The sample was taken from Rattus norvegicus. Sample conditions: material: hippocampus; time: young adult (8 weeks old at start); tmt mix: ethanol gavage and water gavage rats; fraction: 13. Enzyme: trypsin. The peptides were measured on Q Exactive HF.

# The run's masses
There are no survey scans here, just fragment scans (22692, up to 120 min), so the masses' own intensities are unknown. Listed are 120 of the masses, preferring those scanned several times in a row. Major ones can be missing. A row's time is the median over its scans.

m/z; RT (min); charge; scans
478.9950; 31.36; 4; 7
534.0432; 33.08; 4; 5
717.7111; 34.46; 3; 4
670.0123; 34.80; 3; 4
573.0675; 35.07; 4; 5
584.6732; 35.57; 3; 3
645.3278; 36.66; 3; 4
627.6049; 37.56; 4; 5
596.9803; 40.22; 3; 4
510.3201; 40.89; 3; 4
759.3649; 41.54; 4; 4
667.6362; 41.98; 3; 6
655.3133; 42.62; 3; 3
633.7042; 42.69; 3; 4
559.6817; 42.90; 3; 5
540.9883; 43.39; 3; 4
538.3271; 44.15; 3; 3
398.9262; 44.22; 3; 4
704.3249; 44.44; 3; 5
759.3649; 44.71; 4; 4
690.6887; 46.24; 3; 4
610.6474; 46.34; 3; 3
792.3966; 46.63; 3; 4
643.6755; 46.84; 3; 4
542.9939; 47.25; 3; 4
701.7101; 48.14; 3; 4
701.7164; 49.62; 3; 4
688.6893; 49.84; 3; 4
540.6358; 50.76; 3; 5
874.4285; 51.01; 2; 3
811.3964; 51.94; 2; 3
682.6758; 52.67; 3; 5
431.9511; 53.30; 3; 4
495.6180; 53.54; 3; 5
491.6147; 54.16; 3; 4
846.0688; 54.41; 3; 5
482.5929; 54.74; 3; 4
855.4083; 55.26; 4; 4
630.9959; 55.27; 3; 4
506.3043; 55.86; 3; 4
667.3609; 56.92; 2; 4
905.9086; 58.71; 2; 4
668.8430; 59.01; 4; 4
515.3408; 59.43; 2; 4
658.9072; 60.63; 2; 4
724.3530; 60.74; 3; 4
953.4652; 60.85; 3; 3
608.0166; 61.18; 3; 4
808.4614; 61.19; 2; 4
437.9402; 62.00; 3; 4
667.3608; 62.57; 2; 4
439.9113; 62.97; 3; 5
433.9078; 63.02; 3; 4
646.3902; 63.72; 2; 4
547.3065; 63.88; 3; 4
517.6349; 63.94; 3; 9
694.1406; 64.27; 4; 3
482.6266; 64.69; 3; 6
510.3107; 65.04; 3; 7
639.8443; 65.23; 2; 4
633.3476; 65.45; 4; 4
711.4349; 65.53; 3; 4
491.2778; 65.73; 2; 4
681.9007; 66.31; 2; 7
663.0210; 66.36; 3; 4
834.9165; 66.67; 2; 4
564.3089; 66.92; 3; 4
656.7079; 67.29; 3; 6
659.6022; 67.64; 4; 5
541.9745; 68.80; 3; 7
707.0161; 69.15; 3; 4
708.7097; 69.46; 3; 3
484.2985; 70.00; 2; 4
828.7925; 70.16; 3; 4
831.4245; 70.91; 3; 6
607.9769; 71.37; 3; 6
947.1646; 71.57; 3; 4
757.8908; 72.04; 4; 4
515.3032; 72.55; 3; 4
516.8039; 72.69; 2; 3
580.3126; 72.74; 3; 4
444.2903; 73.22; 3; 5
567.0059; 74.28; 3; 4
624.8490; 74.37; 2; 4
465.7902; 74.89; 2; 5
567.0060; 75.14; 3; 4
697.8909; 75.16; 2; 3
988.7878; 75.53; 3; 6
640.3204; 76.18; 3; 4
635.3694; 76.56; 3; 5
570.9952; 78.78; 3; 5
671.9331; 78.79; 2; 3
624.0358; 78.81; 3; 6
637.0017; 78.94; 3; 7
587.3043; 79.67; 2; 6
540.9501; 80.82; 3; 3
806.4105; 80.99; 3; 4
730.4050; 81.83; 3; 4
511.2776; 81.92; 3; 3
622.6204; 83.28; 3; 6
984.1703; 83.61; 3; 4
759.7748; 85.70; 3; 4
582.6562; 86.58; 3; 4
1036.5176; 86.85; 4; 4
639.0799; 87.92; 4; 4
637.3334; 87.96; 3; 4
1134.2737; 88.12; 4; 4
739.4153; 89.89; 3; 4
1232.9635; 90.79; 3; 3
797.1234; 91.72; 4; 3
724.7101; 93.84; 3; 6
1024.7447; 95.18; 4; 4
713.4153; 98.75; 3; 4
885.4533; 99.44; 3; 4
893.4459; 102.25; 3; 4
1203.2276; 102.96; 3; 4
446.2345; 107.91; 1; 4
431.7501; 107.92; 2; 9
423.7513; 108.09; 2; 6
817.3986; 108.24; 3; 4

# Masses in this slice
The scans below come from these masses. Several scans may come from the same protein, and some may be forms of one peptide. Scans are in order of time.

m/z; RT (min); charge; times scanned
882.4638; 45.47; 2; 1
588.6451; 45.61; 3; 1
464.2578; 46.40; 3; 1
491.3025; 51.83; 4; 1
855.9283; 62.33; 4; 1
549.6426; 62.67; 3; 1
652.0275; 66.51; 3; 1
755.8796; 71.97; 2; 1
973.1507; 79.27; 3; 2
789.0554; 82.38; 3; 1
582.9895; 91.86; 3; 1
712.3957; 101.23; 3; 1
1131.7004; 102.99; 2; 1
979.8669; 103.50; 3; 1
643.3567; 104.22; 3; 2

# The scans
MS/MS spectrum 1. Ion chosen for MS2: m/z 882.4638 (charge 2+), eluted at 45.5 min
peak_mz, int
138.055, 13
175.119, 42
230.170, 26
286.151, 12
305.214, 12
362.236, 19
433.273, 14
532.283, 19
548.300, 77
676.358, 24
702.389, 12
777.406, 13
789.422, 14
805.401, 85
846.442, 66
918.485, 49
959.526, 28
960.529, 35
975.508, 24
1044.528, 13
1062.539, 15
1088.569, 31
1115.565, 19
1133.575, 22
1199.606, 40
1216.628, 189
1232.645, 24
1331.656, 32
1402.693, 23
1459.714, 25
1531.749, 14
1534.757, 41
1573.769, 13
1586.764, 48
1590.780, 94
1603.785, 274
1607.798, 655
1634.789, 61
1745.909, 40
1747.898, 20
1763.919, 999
Annotation:
y1 175.12
y5 532.28
y7 702.39
y8 789.42
y9 846.44
y10 959.53
y11 1088.57
y12 1216.63
y13 1331.66
y14 1402.69
b1 362.24
b2 433.27
b3 548.30
b4 676.36
b5 805.40
b6 918.49
b7 975.51
b8 1062.54
b9 1133.58
b10 1232.65
y2-NH3 286.15
y12-NH3 1199.61
b8-H2O 1044.53
b9-H2O 1115.57
a5 777.41
p 1763.92
tag ion 305.21
Leading candidate: (+304.21)-GADQEIGSAVSAAQR
Reliability: 0.99
Competing matches: none found
From: Translation initiation factor eIF2B subunit delta (Eif2b4, Q63186)

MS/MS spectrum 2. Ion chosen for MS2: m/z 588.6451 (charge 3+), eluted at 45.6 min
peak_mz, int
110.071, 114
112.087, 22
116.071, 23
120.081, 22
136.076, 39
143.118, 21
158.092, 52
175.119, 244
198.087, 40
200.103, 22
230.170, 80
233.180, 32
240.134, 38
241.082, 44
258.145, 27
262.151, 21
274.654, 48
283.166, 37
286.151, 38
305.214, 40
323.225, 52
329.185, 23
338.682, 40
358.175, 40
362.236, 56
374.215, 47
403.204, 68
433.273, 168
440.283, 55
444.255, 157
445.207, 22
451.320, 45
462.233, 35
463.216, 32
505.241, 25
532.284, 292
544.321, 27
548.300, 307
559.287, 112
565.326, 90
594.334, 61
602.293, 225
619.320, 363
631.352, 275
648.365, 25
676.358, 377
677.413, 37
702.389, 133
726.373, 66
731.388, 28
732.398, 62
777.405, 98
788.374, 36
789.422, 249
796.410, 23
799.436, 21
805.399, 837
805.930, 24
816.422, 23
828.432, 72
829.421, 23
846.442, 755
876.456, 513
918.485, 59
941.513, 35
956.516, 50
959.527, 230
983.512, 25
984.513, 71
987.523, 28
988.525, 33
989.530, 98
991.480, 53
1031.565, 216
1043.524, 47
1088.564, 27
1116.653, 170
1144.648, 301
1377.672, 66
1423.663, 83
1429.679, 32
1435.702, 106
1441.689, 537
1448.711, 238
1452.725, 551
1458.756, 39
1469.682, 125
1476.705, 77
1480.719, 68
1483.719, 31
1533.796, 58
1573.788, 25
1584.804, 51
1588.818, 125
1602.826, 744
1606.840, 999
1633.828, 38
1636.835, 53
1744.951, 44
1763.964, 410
Same neutral mass as scan 1, in a different charge state and at about the same time. Shared peaks include scan 1's b6, y1, y5, y7, y8, y9, y10 and y11.
Annotation:
y1 175.12
y3 374.22
y5 532.28
y6 631.35
y7 702.39
y8 789.42
y9 846.44
y10 959.53
y11 1088.56
b1 362.24
b2 433.27
b3 548.30
b4 676.36
b5 805.40
b6 918.49
y1-NH3 158.09
y2-NH3 286.15
y9-H2O 828.43
y9-NH3 829.42
y10-H2O 941.51
b5-NH3 788.37
a4 648.37
a5 777.41
int IGS-H2O 240.13
int IGS 258.15
int IGSA 329.19
imm R-NH3 112.09
tag ion 305.21
Leading candidate: (+304.21)-GADQEIGSAVSAAQR
Reliability: 0.99
Competing matches: none found
From: Translation initiation factor eIF2B subunit delta (Eif2b4, Q63186)

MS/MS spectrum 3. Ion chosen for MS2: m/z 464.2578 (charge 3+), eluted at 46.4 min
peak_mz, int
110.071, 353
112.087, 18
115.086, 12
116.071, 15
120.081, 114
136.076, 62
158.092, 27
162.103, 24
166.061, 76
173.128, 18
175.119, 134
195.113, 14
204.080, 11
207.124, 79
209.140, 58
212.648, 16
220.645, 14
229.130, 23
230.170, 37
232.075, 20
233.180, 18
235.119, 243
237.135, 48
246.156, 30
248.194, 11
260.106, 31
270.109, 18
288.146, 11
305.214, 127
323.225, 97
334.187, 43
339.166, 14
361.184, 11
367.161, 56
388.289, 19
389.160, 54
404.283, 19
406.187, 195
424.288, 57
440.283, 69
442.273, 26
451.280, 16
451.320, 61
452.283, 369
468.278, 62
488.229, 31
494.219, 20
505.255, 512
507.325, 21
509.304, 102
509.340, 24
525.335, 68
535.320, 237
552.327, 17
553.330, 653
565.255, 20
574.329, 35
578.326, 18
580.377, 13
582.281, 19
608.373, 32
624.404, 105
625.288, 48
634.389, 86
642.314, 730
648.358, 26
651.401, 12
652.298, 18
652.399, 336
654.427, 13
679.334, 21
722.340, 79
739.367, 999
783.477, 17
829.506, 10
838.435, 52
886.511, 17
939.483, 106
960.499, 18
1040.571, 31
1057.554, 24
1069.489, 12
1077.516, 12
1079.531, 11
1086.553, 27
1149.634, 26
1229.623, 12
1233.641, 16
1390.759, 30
Annotation:
y1 175.12
y2 246.16
y3 406.19
y4 505.26
y5 642.31
y6 739.37
y7 838.44
y8 939.48
b1 452.28
b2 553.33
b3 652.40
b5 886.51
y1-NH3 158.09
y2-NH3 229.13
y3-NH3 389.16
y4-NH3 488.23
y5-NH3 625.29
y6-NH3 722.34
b2-H2O 535.32
b3-H2O 634.39
a1 424.29
a2 525.34
a3 624.40
p 1390.76
int C(+57.02)A-CO 204.08
int PH-CO 207.12
int HV-CO 209.14
int C(+57.02)A 232.08
int PH 235.12
int HV 237.14
int VC(+57.02) 260.11
int VPH 334.19
int PHVC(+57.02) 494.22
int PHVC(+57.02)A 565.26
imm H 110.07
imm R-NH3 112.09
imm F 120.08
tag ion 305.21
Leading candidate: (+304.21)-FTVPHVC(+57.02)AR
Reliability: 0.99
Competing matches: none found
From: Protein transport protein sec16 (Sec16a, A0A8I5ZTA3)

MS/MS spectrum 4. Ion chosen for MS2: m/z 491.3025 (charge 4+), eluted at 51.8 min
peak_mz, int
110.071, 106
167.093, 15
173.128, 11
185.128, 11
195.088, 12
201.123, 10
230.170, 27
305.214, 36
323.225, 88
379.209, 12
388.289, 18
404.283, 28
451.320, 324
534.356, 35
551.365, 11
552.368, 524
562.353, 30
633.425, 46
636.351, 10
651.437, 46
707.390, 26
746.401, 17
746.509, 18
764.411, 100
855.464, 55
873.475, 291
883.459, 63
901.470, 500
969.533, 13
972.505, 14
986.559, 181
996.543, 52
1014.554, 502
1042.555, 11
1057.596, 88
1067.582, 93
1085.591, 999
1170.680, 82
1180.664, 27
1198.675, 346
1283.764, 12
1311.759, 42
Annotation:
y1 451.32
y2 552.37
y3 651.44
b3 636.35
b4 707.39
b5 764.41
b6 901.47
b7 1014.55
b8 1085.59
b9 1198.68
b10 1311.76
y2-H2O 534.36
y3-H2O 633.43
y4-H2O 746.51
b5-H2O 746.40
b6-H2O 883.46
b7-H2O 996.54
b8-H2O 1067.58
b9-H2O 1180.66
a6 873.48
a7 986.56
a8 1057.60
a9 1170.68
a10 1283.76
int GH-CO 167.09
int VT-CO 173.13
int LA 185.13
int GH 195.09
int VT 201.12
int AGHL 379.21
imm H 110.07
tag ion 305.21
Leading candidate: (+304.21)-ETTAGHLALLVTK(+304.21)
Reliability: 0.99
Competing matches: none found
From: Solute carrier family 12 member 5 (Slc12a5, Q63633)

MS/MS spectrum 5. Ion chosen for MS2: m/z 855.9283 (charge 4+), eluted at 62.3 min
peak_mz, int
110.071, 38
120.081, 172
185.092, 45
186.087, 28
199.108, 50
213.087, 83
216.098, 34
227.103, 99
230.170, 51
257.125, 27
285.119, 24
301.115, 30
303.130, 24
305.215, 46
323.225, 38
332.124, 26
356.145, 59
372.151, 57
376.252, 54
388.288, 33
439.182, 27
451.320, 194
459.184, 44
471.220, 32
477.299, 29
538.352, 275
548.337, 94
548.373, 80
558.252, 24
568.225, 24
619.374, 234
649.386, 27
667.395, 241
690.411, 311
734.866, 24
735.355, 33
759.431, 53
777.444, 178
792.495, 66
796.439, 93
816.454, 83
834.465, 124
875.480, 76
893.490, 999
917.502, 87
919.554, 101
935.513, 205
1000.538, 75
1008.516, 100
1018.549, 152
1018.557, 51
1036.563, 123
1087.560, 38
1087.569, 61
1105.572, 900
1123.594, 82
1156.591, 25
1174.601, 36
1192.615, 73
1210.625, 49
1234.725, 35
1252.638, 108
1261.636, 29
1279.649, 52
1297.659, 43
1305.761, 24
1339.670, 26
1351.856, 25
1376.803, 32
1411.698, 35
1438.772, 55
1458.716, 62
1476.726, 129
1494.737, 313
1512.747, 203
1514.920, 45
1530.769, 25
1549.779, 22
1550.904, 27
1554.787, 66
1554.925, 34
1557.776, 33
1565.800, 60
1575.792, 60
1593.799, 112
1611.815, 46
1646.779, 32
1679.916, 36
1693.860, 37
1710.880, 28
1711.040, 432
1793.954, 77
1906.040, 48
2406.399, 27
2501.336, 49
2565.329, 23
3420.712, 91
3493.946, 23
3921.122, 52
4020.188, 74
Annotation:
y1 451.32
y2 538.35
y3 667.40
y4 796.44
y5 893.49
y6 1008.52
y7 1105.57
y8 1252.64
y9 1339.67
b1 376.25
b2 477.30
b3 548.34
b4 619.37
b5 690.41
b6 777.44
b7 834.47
b8 935.51
b9 1036.56
b10 1123.59
b11 1210.63
b12 1297.66
b13 1411.70
b14 1512.75
b15 1611.82
b16 1710.88
y3-H2O 649.39
y5-H2O 875.48
y7-H2O 1087.56
b6-H2O 759.43
b7-H2O 816.45
b8-H2O 917.50
b9-H2O 1018.55
b11-H2O 1192.62
b12-H2O 1279.65
b14-H2O 1494.74
b15-H2O 1593.80
b16-NH3 1693.86
p 3420.71
int PD-CO 185.09
int GQ 186.09
int PE-CO 199.11
int PD 213.09
int NT 216.10
int PE 227.10
int AGQ 257.13
int SNT-H2O 285.12
int GQD 301.12
int SNT 303.13
int PEE 356.15
int AGQD 372.15
int PDPE 439.18
int PDPEE 568.23
imm F 120.08
tag ion 305.22
Leading candidate: (+304.21)-ATAAASGTTSSSNTVVAGQDSFPDPEESK(+304.21)
Reliability: 0.99
Competing matches: none found
From: FRY microtubule binding protein (Fry, A0A096MKB4)

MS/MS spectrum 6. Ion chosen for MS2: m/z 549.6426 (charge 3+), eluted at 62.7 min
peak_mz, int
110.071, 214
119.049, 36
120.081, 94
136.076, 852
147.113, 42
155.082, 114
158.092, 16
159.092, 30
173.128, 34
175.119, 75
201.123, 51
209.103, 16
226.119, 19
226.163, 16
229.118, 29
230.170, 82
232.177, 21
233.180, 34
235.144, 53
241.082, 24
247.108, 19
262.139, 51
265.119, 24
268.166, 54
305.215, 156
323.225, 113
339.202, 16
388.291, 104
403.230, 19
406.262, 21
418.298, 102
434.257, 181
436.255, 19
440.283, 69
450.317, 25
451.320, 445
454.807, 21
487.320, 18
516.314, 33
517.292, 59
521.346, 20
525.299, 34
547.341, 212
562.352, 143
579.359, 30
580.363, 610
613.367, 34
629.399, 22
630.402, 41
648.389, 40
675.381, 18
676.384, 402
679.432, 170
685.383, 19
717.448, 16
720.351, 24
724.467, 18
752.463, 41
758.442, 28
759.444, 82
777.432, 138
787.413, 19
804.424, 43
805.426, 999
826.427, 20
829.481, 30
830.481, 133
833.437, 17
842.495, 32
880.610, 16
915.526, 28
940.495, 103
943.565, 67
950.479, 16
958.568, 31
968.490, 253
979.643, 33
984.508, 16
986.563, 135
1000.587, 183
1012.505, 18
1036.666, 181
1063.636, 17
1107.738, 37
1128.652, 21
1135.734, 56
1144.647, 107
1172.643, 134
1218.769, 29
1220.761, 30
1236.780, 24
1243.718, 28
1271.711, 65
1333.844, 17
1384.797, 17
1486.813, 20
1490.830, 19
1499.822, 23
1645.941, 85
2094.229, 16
Annotation:
y1 451.32
y1++ 226.16
y2 580.36
y3 679.43
y4 842.50
b1 434.26
b2 547.34
b3 676.38
b4 805.43
b5 968.49
y2-H2O 562.35
b4-H2O 787.41
b5-H2O 950.48
a1 406.26
a3 648.39
a4 777.43
a5 940.50
int VE-CO 201.12
int VE 229.12
imm Y 136.08
tag ion 305.22
Leading candidate: (+304.21)-ELEEYVEK(+304.21)
Reliability: 0.99
Competing matches: none found
From: Cleavage and polyadenylation specificity factor subunit 2 (Cpsf2, A0A0G2KA08)

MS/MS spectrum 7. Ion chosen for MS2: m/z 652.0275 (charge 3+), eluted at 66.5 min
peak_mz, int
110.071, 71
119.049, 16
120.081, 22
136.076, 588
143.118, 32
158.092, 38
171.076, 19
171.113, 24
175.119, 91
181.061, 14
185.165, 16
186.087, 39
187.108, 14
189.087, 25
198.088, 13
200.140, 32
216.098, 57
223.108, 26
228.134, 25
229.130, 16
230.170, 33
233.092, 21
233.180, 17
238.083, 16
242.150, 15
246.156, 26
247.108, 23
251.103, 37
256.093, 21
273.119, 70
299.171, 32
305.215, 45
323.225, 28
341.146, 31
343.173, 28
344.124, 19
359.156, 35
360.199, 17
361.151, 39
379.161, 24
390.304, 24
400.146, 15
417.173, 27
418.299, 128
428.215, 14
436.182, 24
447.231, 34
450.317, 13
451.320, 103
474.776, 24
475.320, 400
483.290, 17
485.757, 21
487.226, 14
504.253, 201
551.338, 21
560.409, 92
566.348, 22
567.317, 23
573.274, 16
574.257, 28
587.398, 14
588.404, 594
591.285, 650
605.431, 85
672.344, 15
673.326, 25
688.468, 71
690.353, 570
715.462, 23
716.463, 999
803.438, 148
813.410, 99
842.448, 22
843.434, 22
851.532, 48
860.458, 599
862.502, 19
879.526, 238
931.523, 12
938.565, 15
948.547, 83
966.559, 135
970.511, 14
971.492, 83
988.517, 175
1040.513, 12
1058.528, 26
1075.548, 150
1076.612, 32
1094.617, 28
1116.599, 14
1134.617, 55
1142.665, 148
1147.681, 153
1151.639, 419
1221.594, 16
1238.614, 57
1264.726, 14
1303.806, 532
Annotation:
y1 175.12
y2 246.16
y3 360.20
y4 447.23
y5 504.25
y6 591.29
y7 690.35
y8 803.44
y9 860.46
y10 988.52
y11 1075.55
y12 1238.61
b1 418.30
b2 475.32
b3 588.40
b4 716.46
b5 879.53
b6 966.56
b7 1094.62
b8 1151.64
b9 1264.73
y1-NH3 158.09
y2-NH3 229.13
y3-NH3 343.17
y5-NH3 487.23
y6-H2O 573.27
y6-NH3 574.26
y7-H2O 672.34
y7-NH3 673.33
y9-H2O 842.45
y9-NH3 843.43
y10-H2O 970.51
y10-NH3 971.49
y10-H2O++ 485.76
y11-NH3 1058.53
y12-NH3 1221.59
b5-NH3 862.50
b6-H2O 948.55
b7-H2O 1076.61
b8-NH3 1134.62
a1 390.30
a3 560.41
a4 688.47
a5 851.53
a6 938.57
int GL-CO 143.12
int GL 171.11
int QG 186.09
int VS 187.11
int SQ-H2O 198.09
int SQ 216.10
int YS-CO 223.11
int YS-H2O 233.09
int LQ 242.15
int YS 251.10
int SQG 273.12
int GLQ 299.17
int QYS-H2O 361.15
int QYS 379.16
int YSQG 436.18
imm Y 136.08
tag ion 305.22
Leading candidate: (+304.21)-LGLQYSQGLVSGSNAR
Reliability: 0.99
Competing matches: none found
From: Translation initiation factor eIF2B subunit delta (Eif2b4, Q63186)

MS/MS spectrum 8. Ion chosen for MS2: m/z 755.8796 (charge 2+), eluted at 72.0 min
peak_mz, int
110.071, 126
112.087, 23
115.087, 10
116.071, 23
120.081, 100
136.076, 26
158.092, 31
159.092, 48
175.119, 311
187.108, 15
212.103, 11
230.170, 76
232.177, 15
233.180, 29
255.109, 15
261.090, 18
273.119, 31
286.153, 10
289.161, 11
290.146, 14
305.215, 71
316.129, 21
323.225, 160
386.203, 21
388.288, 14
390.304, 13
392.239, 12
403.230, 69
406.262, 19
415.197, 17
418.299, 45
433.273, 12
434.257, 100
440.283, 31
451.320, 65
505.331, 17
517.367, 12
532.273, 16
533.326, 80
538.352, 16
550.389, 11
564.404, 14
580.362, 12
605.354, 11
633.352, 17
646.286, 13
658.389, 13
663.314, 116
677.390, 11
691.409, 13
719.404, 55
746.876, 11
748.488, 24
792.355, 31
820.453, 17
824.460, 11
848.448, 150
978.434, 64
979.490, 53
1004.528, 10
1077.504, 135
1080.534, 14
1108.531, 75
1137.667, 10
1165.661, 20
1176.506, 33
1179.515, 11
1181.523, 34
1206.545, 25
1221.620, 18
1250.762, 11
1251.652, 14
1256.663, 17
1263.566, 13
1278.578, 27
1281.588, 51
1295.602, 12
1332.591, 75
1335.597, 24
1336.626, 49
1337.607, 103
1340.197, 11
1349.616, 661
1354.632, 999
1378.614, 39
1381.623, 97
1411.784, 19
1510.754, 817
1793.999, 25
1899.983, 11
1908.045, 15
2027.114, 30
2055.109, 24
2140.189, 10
Annotation:
y1 175.12
y2 290.15
y3 403.23
y4 532.27
y5 663.31
y6 792.36
y7 978.43
y8 1077.50
b1 434.26
b2 533.33
b3 719.40
b4 848.45
b5 979.49
b6 1108.53
b7 1221.62
y1-NH3 158.09
y2-NH3 273.12
y3-NH3 386.20
y5-NH3 646.29
a1 406.26
a2 505.33
a3 691.41
a4 820.45
a6 1080.53
p-H2O++ 746.88
p 1510.75
int VWE 415.20
imm R-NH3 112.09
imm W 159.09
tag ion 305.22
Leading candidate: (+304.21)-EVWEMELDR
Reliability: 0.99
Competing matches: none found
From: Ring finger protein 214 (Rnf214, D4A3V4)

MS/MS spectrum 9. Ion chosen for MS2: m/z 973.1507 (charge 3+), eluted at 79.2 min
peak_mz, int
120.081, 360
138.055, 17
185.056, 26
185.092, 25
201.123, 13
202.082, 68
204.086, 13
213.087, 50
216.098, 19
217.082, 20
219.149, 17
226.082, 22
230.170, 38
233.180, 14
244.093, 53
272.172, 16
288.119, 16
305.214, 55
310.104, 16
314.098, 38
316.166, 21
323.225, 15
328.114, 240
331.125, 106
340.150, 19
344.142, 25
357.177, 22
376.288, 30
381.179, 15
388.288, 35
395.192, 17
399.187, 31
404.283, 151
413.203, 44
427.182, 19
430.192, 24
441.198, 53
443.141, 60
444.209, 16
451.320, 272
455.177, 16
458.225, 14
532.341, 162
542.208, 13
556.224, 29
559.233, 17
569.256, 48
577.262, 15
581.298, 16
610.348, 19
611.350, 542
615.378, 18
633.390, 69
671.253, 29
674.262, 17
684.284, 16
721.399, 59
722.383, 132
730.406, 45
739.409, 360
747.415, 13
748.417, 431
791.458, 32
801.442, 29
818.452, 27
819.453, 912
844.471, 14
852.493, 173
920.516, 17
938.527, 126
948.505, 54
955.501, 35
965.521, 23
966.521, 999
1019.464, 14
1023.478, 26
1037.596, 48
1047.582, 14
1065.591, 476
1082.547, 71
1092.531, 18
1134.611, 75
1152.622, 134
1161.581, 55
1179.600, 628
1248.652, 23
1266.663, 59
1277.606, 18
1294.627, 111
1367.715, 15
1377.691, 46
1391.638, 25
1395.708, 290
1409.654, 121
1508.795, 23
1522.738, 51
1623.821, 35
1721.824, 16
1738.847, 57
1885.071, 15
Annotation:
y1 451.32
y2 611.35
y3 739.41
y4 852.49
y6 1082.55
y7 1179.60
y8 1294.63
y9 1409.65
y10 1522.74
b1 404.28
b2 532.34
b3 633.39
b4 748.42
b5 819.45
b6 966.52
b7 1065.59
b8 1152.62
b9 1266.66
b10 1395.71
b11 1508.80
b12 1623.82
b13 1738.85
y3-H2O 721.40
y3-NH3 722.38
y7-H2O 1161.58
y7-H2O++ 581.30
y8-NH3 1277.61
y9-H2O 1391.64
b3-H2O 615.38
b4-H2O 730.41
b5-H2O 801.44
b6-H2O 948.51
b7-H2O 1047.58
b8-H2O 1134.61
b9-H2O 1248.65
b10-H2O 1377.69
b13-NH3 1721.82
a1 376.29
a5 791.46
a6 938.53
a7 1037.60
a10 1367.72
int DP-CO 185.09
int SN 202.08
int DP 213.09
int NE-CO 216.10
int TD 217.08
int NE-H2O 226.08
int NE 244.09
int TDA 288.12
int DDP 328.11
int SNE 331.13
int NEL 357.18
int VSNE 430.19
int LDDP 441.20
int DDPD 443.14
int SNEL 444.21
int PDDLQ 569.26
imm F 120.08
tag ion 305.21
Leading candidate: (+304.21)-VQTDAFVSNELDDPDDLQC(+57.02)K(+304.21)
Reliability: 0.99
Competing matches: none found
From: Translation initiation factor eIF2B subunit delta (Eif2b4, Q63186)

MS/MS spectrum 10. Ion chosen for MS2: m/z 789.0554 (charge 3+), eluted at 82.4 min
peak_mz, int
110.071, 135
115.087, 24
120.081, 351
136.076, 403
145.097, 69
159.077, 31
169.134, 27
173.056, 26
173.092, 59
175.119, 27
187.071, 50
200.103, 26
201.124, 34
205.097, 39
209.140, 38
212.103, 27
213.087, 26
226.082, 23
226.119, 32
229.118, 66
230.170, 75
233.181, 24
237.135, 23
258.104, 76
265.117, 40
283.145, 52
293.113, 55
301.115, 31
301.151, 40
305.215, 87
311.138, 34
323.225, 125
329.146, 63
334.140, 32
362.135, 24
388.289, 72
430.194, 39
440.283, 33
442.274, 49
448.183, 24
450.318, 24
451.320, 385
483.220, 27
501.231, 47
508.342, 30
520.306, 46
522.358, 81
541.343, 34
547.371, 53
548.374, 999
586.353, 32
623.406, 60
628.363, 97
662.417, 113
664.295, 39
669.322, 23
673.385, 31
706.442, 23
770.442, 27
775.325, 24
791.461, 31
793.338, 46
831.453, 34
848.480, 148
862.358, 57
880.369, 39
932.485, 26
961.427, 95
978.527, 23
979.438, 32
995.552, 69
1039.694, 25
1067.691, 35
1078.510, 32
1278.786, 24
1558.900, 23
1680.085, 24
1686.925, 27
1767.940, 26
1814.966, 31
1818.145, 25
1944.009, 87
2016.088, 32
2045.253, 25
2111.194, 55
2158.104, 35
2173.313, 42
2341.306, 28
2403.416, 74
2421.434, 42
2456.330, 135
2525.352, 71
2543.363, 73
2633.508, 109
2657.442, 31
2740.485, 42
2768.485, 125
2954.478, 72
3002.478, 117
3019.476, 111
Annotation:
y1 451.32
y2 548.37
y3 662.42
y4 791.46
y5 848.48
y6 995.55
b2 173.09
b3 301.15
b4 430.19
b5 501.23
b6 664.30
b7 793.34
b8 880.37
b9 979.44
b10 1078.51
y5-NH3 831.45
y6-NH3 978.53
b5-H2O 483.22
b7-H2O 775.33
b8-H2O 862.36
b9-H2O 961.43
a2 145.10
int GE-CO 159.08
int GE 187.07
int AQ 200.10
int VE-CO 201.12
int FG 205.10
int NP 212.10
int VE 229.12
int YE-CO 265.12
int YF-CO 283.15
int YE 293.11
int GEN 301.12
int YF 311.14
int AQE 329.15
int FGE 334.14
int FGEN 448.18
imm F 120.08
imm Y 136.08
tag ion 305.22
Leading candidate: TAQEAYESVVEYFGENPK(+304.21)
Reliability: 0.99
Competing matches: none found
From: Formin-like 1 (Fmnl1, A0A0G2JYU6)

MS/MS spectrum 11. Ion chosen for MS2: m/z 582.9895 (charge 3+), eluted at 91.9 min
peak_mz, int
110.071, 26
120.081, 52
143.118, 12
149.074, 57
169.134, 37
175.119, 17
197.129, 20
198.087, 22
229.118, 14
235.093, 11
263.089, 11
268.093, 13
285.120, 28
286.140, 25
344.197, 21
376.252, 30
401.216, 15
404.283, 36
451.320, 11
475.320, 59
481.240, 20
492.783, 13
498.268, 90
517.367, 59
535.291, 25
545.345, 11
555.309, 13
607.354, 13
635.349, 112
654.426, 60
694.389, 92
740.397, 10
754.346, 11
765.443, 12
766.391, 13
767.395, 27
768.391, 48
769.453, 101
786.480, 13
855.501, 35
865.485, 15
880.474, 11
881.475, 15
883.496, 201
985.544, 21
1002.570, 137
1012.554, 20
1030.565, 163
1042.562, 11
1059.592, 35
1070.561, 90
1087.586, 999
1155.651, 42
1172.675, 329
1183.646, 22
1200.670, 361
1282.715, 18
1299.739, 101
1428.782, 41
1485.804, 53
Annotation: nothing assigned
Leading candidate: unassigned

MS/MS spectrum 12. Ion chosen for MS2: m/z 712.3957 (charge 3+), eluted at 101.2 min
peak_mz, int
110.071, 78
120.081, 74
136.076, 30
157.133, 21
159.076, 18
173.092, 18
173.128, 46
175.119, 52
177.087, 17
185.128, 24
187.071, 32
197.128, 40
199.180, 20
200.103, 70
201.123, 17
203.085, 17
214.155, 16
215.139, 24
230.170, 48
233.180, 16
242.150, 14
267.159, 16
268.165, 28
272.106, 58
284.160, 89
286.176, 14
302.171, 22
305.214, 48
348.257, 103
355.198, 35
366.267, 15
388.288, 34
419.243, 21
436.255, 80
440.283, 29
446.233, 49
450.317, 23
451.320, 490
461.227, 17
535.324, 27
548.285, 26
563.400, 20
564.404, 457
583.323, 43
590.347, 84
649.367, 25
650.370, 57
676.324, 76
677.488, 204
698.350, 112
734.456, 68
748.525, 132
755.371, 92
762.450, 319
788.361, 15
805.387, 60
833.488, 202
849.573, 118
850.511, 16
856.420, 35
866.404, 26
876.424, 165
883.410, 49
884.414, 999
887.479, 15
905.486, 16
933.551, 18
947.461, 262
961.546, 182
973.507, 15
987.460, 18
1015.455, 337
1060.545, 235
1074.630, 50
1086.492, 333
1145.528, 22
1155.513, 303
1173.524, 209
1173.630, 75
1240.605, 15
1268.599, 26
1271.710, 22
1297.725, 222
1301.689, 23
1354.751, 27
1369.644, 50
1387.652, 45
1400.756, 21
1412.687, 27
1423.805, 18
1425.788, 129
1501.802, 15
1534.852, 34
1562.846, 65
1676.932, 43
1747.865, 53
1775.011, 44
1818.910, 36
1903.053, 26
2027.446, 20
Annotation:
y1 451.32
y2 564.40
y3 677.49
y4 748.53
y5 849.57
b1 436.26
b2 583.32
b3 698.35
b4 755.37
b5 884.41
b6 1015.46
b7 1086.49
b8 1173.52
b10 1387.65
y12-H2O 1534.85
b5-H2O 866.40
b8-H2O 1155.51
b9-H2O 1268.60
b10-H2O 1369.64
a5 856.42
a6 987.46
a8 1145.53
int AI-CO 157.13
int AS 159.08
int TA 173.09
int SL-CO 173.13
int AI 185.13
int GE 187.07
int LT-H2O 197.13
int SL 201.12
int MA 203.09
int LT 215.14
int LTA-H2O 268.17
int SLT-H2O 284.16
int LTA 286.18
int SLT 302.17
imm F 120.08
tag ion 305.21
Leading candidate: (+304.21)-MFDGEMASLTAILK(+304.21)
Reliability: 0.99
Competing matches: none found
From: protein-ribulosamine 3-kinase (Fn3krp, F7F739)

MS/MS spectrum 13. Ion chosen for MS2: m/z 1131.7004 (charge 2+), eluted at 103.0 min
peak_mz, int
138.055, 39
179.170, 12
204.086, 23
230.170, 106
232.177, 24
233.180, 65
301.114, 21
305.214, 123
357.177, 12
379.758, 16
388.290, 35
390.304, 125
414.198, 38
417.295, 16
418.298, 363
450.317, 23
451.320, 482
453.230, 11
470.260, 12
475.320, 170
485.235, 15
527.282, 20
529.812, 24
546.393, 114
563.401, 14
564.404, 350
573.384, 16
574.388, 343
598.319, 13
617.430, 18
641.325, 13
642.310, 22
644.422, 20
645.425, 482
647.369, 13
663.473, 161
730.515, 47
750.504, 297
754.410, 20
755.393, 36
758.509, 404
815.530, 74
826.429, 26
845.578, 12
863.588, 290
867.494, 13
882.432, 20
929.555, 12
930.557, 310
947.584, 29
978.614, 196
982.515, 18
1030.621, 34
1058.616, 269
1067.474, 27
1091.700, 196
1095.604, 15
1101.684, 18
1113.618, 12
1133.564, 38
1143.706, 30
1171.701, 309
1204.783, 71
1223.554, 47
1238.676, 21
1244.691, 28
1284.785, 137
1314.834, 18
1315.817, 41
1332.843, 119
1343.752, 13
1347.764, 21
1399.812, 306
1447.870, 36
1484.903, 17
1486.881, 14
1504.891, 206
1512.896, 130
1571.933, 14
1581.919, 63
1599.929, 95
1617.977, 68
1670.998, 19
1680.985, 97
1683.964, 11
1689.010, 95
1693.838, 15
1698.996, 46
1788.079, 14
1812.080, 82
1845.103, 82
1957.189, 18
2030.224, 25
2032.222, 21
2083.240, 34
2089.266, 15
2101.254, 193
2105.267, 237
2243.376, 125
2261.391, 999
Annotation:
y1 451.32
y2 564.40
y3 663.47
y4 750.50
y5 863.59
y6 978.61
y7 1091.70
y8 1204.78
y9 1332.84
y10 1447.87
y11 1504.89
y12 1617.98
y13 1689.01
y14 1788.08
y15 1845.10
b1 418.30
b2 475.32
b3 574.39
b4 645.43
b5 758.51
b6 815.53
b7 930.56
b8 1058.62
b9 1171.70
b10 1284.79
b11 1399.81
b12 1512.90
b13 1599.93
b14 1699.00
b15 1812.08
y5-H2O 845.58
y9-H2O 1314.83
y9-NH3 1315.82
y11-H2O 1486.88
y13-H2O 1671.00
b13-H2O 1581.92
b14-H2O 1680.99
a1 390.30
a3 546.39
a4 617.43
a5 730.52
a8 1030.62
a9 1143.71
a12 1484.90
a13 1571.93
int GDQ 301.11
int DQI 357.18
int IGDQ 414.20
int DQIL 470.26
tag ion 305.21
Leading candidate: (+304.21)-IGVAIGDQILDLSVIK(+304.21)
Reliability: 0.99
Competing matches: none found
From: Fumarylacetoacetase (Fah, P25093)

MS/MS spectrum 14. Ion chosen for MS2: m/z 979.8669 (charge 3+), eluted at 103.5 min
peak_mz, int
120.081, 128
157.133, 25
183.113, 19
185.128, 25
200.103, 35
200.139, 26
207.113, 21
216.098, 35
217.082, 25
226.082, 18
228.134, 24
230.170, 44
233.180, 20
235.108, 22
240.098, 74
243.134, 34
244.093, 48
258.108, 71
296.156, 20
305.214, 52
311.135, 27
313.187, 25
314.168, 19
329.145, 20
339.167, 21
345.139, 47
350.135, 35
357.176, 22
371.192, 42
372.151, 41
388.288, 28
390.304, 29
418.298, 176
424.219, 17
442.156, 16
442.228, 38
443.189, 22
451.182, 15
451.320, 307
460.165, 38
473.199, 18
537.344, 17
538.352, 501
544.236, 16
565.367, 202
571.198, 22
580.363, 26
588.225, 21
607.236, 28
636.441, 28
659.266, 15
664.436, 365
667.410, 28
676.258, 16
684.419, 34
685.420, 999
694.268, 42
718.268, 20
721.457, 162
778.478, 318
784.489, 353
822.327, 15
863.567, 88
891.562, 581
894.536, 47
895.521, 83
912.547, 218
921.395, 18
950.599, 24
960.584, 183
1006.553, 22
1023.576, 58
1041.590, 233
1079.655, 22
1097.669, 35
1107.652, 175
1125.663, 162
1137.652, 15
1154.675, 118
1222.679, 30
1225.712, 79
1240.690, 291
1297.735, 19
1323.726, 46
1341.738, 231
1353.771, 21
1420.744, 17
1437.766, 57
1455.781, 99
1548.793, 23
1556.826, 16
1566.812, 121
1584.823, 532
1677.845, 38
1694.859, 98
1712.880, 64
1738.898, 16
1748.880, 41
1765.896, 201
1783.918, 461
Annotation:
y1 451.32
y2 538.35
y3 685.42
y4 784.49
y5 912.55
y6 1041.59
y7 1154.68
y8 1225.71
y9 1353.77
b1 418.30
b2 565.37
b3 664.44
b4 721.46
b5 778.48
b6 891.56
b8 1125.66
b9 1240.69
b10 1341.74
b11 1455.78
b12 1584.82
b13 1712.88
b14 1783.92
y3-H2O 667.41
y5-H2O 894.54
y5-NH3 895.52
y6-H2O 1023.58
y7-NH3 1137.65
b7-H2O 960.58
b8-H2O 1107.65
b9-H2O 1222.68
b10-H2O 1323.73
b11-H2O 1437.77
b12-H2O 1566.81
b13-H2O 1694.86
b14-H2O 1765.90
a1 390.30
a3 636.44
a6 863.57
a8 1097.67
a12 1556.83
int AL-CO 157.13
int AL 185.13
int QA 200.10
int QV-CO 200.14
int SF-CO 207.11
int TN 216.10
int DT 217.08
int NE-H2O 226.08
int QV 228.13
int SF 235.11
int EQ-H2O 240.10
int LE 243.13
int NE 244.09
int EQ 258.11
int EQA-H2O 311.14
int QAL 313.19
int ALE 314.17
int EQA 329.15
int EQV-H2O 339.17
int TNE 345.14
int SFD 350.14
int EQV 357.18
int LEQ 371.19
int NEQ 372.15
int EQAL 442.23
int NEQA 443.19
int SFDT 451.18
int DTNE 460.17
int TNEQ 473.20
imm F 120.08
tag ion 305.21
Leading candidate: (+304.21)-LFVGGLSFDTNEQALEQVFSK(+304.21)
Reliability: 0.99
Competing matches: none found
From: Cold-inducible RNA-binding protein (Cirbp, P60825)

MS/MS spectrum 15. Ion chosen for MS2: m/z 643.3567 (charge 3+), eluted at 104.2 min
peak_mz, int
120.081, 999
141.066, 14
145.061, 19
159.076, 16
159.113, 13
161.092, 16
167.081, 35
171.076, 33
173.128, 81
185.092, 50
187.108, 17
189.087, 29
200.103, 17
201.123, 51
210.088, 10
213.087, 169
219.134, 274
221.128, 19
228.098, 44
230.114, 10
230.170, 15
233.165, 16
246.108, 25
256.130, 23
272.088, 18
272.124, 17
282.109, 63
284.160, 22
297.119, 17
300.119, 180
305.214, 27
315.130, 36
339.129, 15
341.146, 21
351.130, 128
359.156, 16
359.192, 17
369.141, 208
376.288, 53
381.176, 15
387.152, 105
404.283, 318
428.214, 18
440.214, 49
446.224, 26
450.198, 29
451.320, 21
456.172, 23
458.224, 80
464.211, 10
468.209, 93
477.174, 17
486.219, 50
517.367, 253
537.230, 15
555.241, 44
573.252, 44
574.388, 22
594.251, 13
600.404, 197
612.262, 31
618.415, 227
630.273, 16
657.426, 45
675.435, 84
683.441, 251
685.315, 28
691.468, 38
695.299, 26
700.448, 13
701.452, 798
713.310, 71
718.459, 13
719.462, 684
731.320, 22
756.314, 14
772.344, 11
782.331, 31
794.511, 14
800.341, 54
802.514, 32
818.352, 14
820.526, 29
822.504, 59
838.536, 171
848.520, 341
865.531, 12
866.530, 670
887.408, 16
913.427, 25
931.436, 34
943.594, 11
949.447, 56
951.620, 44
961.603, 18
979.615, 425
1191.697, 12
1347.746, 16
Annotation:
y2 219.13
y10 949.45
b1 404.28
b2 517.37
b3 618.42
b4 719.46
b5 866.53
b6 979.62
b8 1191.70
y2-H2O 201.12
y4-H2O 359.19
y5-H2O 446.22
y10-H2O 931.44
b3-H2O 600.40
b4-H2O 701.45
b5-H2O 848.52
b6-H2O 961.60
b10-H2O 1347.75
a1 376.29
a4 691.47
a5 838.54
a6 951.62
int GT-H2O 141.07
int SG 145.06
int GT 159.08
int SV-CO 159.11
int TS-CO 161.09
int TS-H2O 171.08
int PD-CO 185.09
int SV 187.11
int TS 189.09
int PD 213.09
int SGT-H2O 228.10
int SGT 246.11
int PDS-H2O 282.11
int PDS 300.12
int PDSS 387.15
int PDSSV 486.22
int PDSSVS 573.25
imm F 120.08
tag ion 305.21
Leading candidate: (+304.21)-VLTTFLPDSSVSGTSL
Reliability: 0.99
Competing matches: none found
From: FRY microtubule binding protein (Fry, A0A096MKB4)

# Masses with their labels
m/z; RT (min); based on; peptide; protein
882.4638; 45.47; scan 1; (+304.21)-GADQEIGSAVSAAQR; Eif2b4
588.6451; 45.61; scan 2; (+304.21)-GADQEIGSAVSAAQR; Eif2b4
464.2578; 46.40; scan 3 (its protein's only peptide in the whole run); (+304.21)-FTVPHVC(+57.02)AR; Sec16a (rests on one peptide)
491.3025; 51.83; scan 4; (+304.21)-ETTAGHLALLVTK(+304.21); Slc12a5
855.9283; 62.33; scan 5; (+304.21)-ATAAASGTTSSSNTVVAGQDSFPDPEESK(+304.21); Fry
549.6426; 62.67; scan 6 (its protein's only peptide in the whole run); (+304.21)-ELEEYVEK(+304.21); Cpsf2 (rests on one peptide)
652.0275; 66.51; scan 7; (+304.21)-LGLQYSQGLVSGSNAR; Eif2b4
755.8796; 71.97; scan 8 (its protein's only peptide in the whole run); (+304.21)-EVWEMELDR; Rnf214 (rests on one peptide)
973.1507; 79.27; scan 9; (+304.21)-VQTDAFVSNELDDPDDLQC(+57.02)K(+304.21); Eif2b4
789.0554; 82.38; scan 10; TAQEAYESVVEYFGENPK(+304.21); Fmnl1
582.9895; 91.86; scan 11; unknown; -
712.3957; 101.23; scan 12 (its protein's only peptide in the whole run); (+304.21)-MFDGEMASLTAILK(+304.21); Fn3krp (rests on one peptide)
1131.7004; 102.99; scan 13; (+304.21)-IGVAIGDQILDLSVIK(+304.21); Fah
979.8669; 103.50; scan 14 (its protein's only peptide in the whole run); (+304.21)-LFVGGLSFDTNEQALEQVFSK(+304.21); Cirbp (rests on one peptide)
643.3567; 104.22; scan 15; (+304.21)-VLTTFLPDSSVSGTSL; Fry

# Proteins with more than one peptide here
- Scans 1, 2, 7 and 9: 3 peptides of Translation initiation factor eIF2B subunit delta (Eif2b4, Q63186). These scans cover residues 55-69, 211-226 and 448-467 of its 524 residues.
- Scans 5 and 15: 2 peptides of FRY microtubule binding protein (Fry, A0A096MKB4). These scans cover residues 1569-1597 and 3041-3056 of its 3056 residues.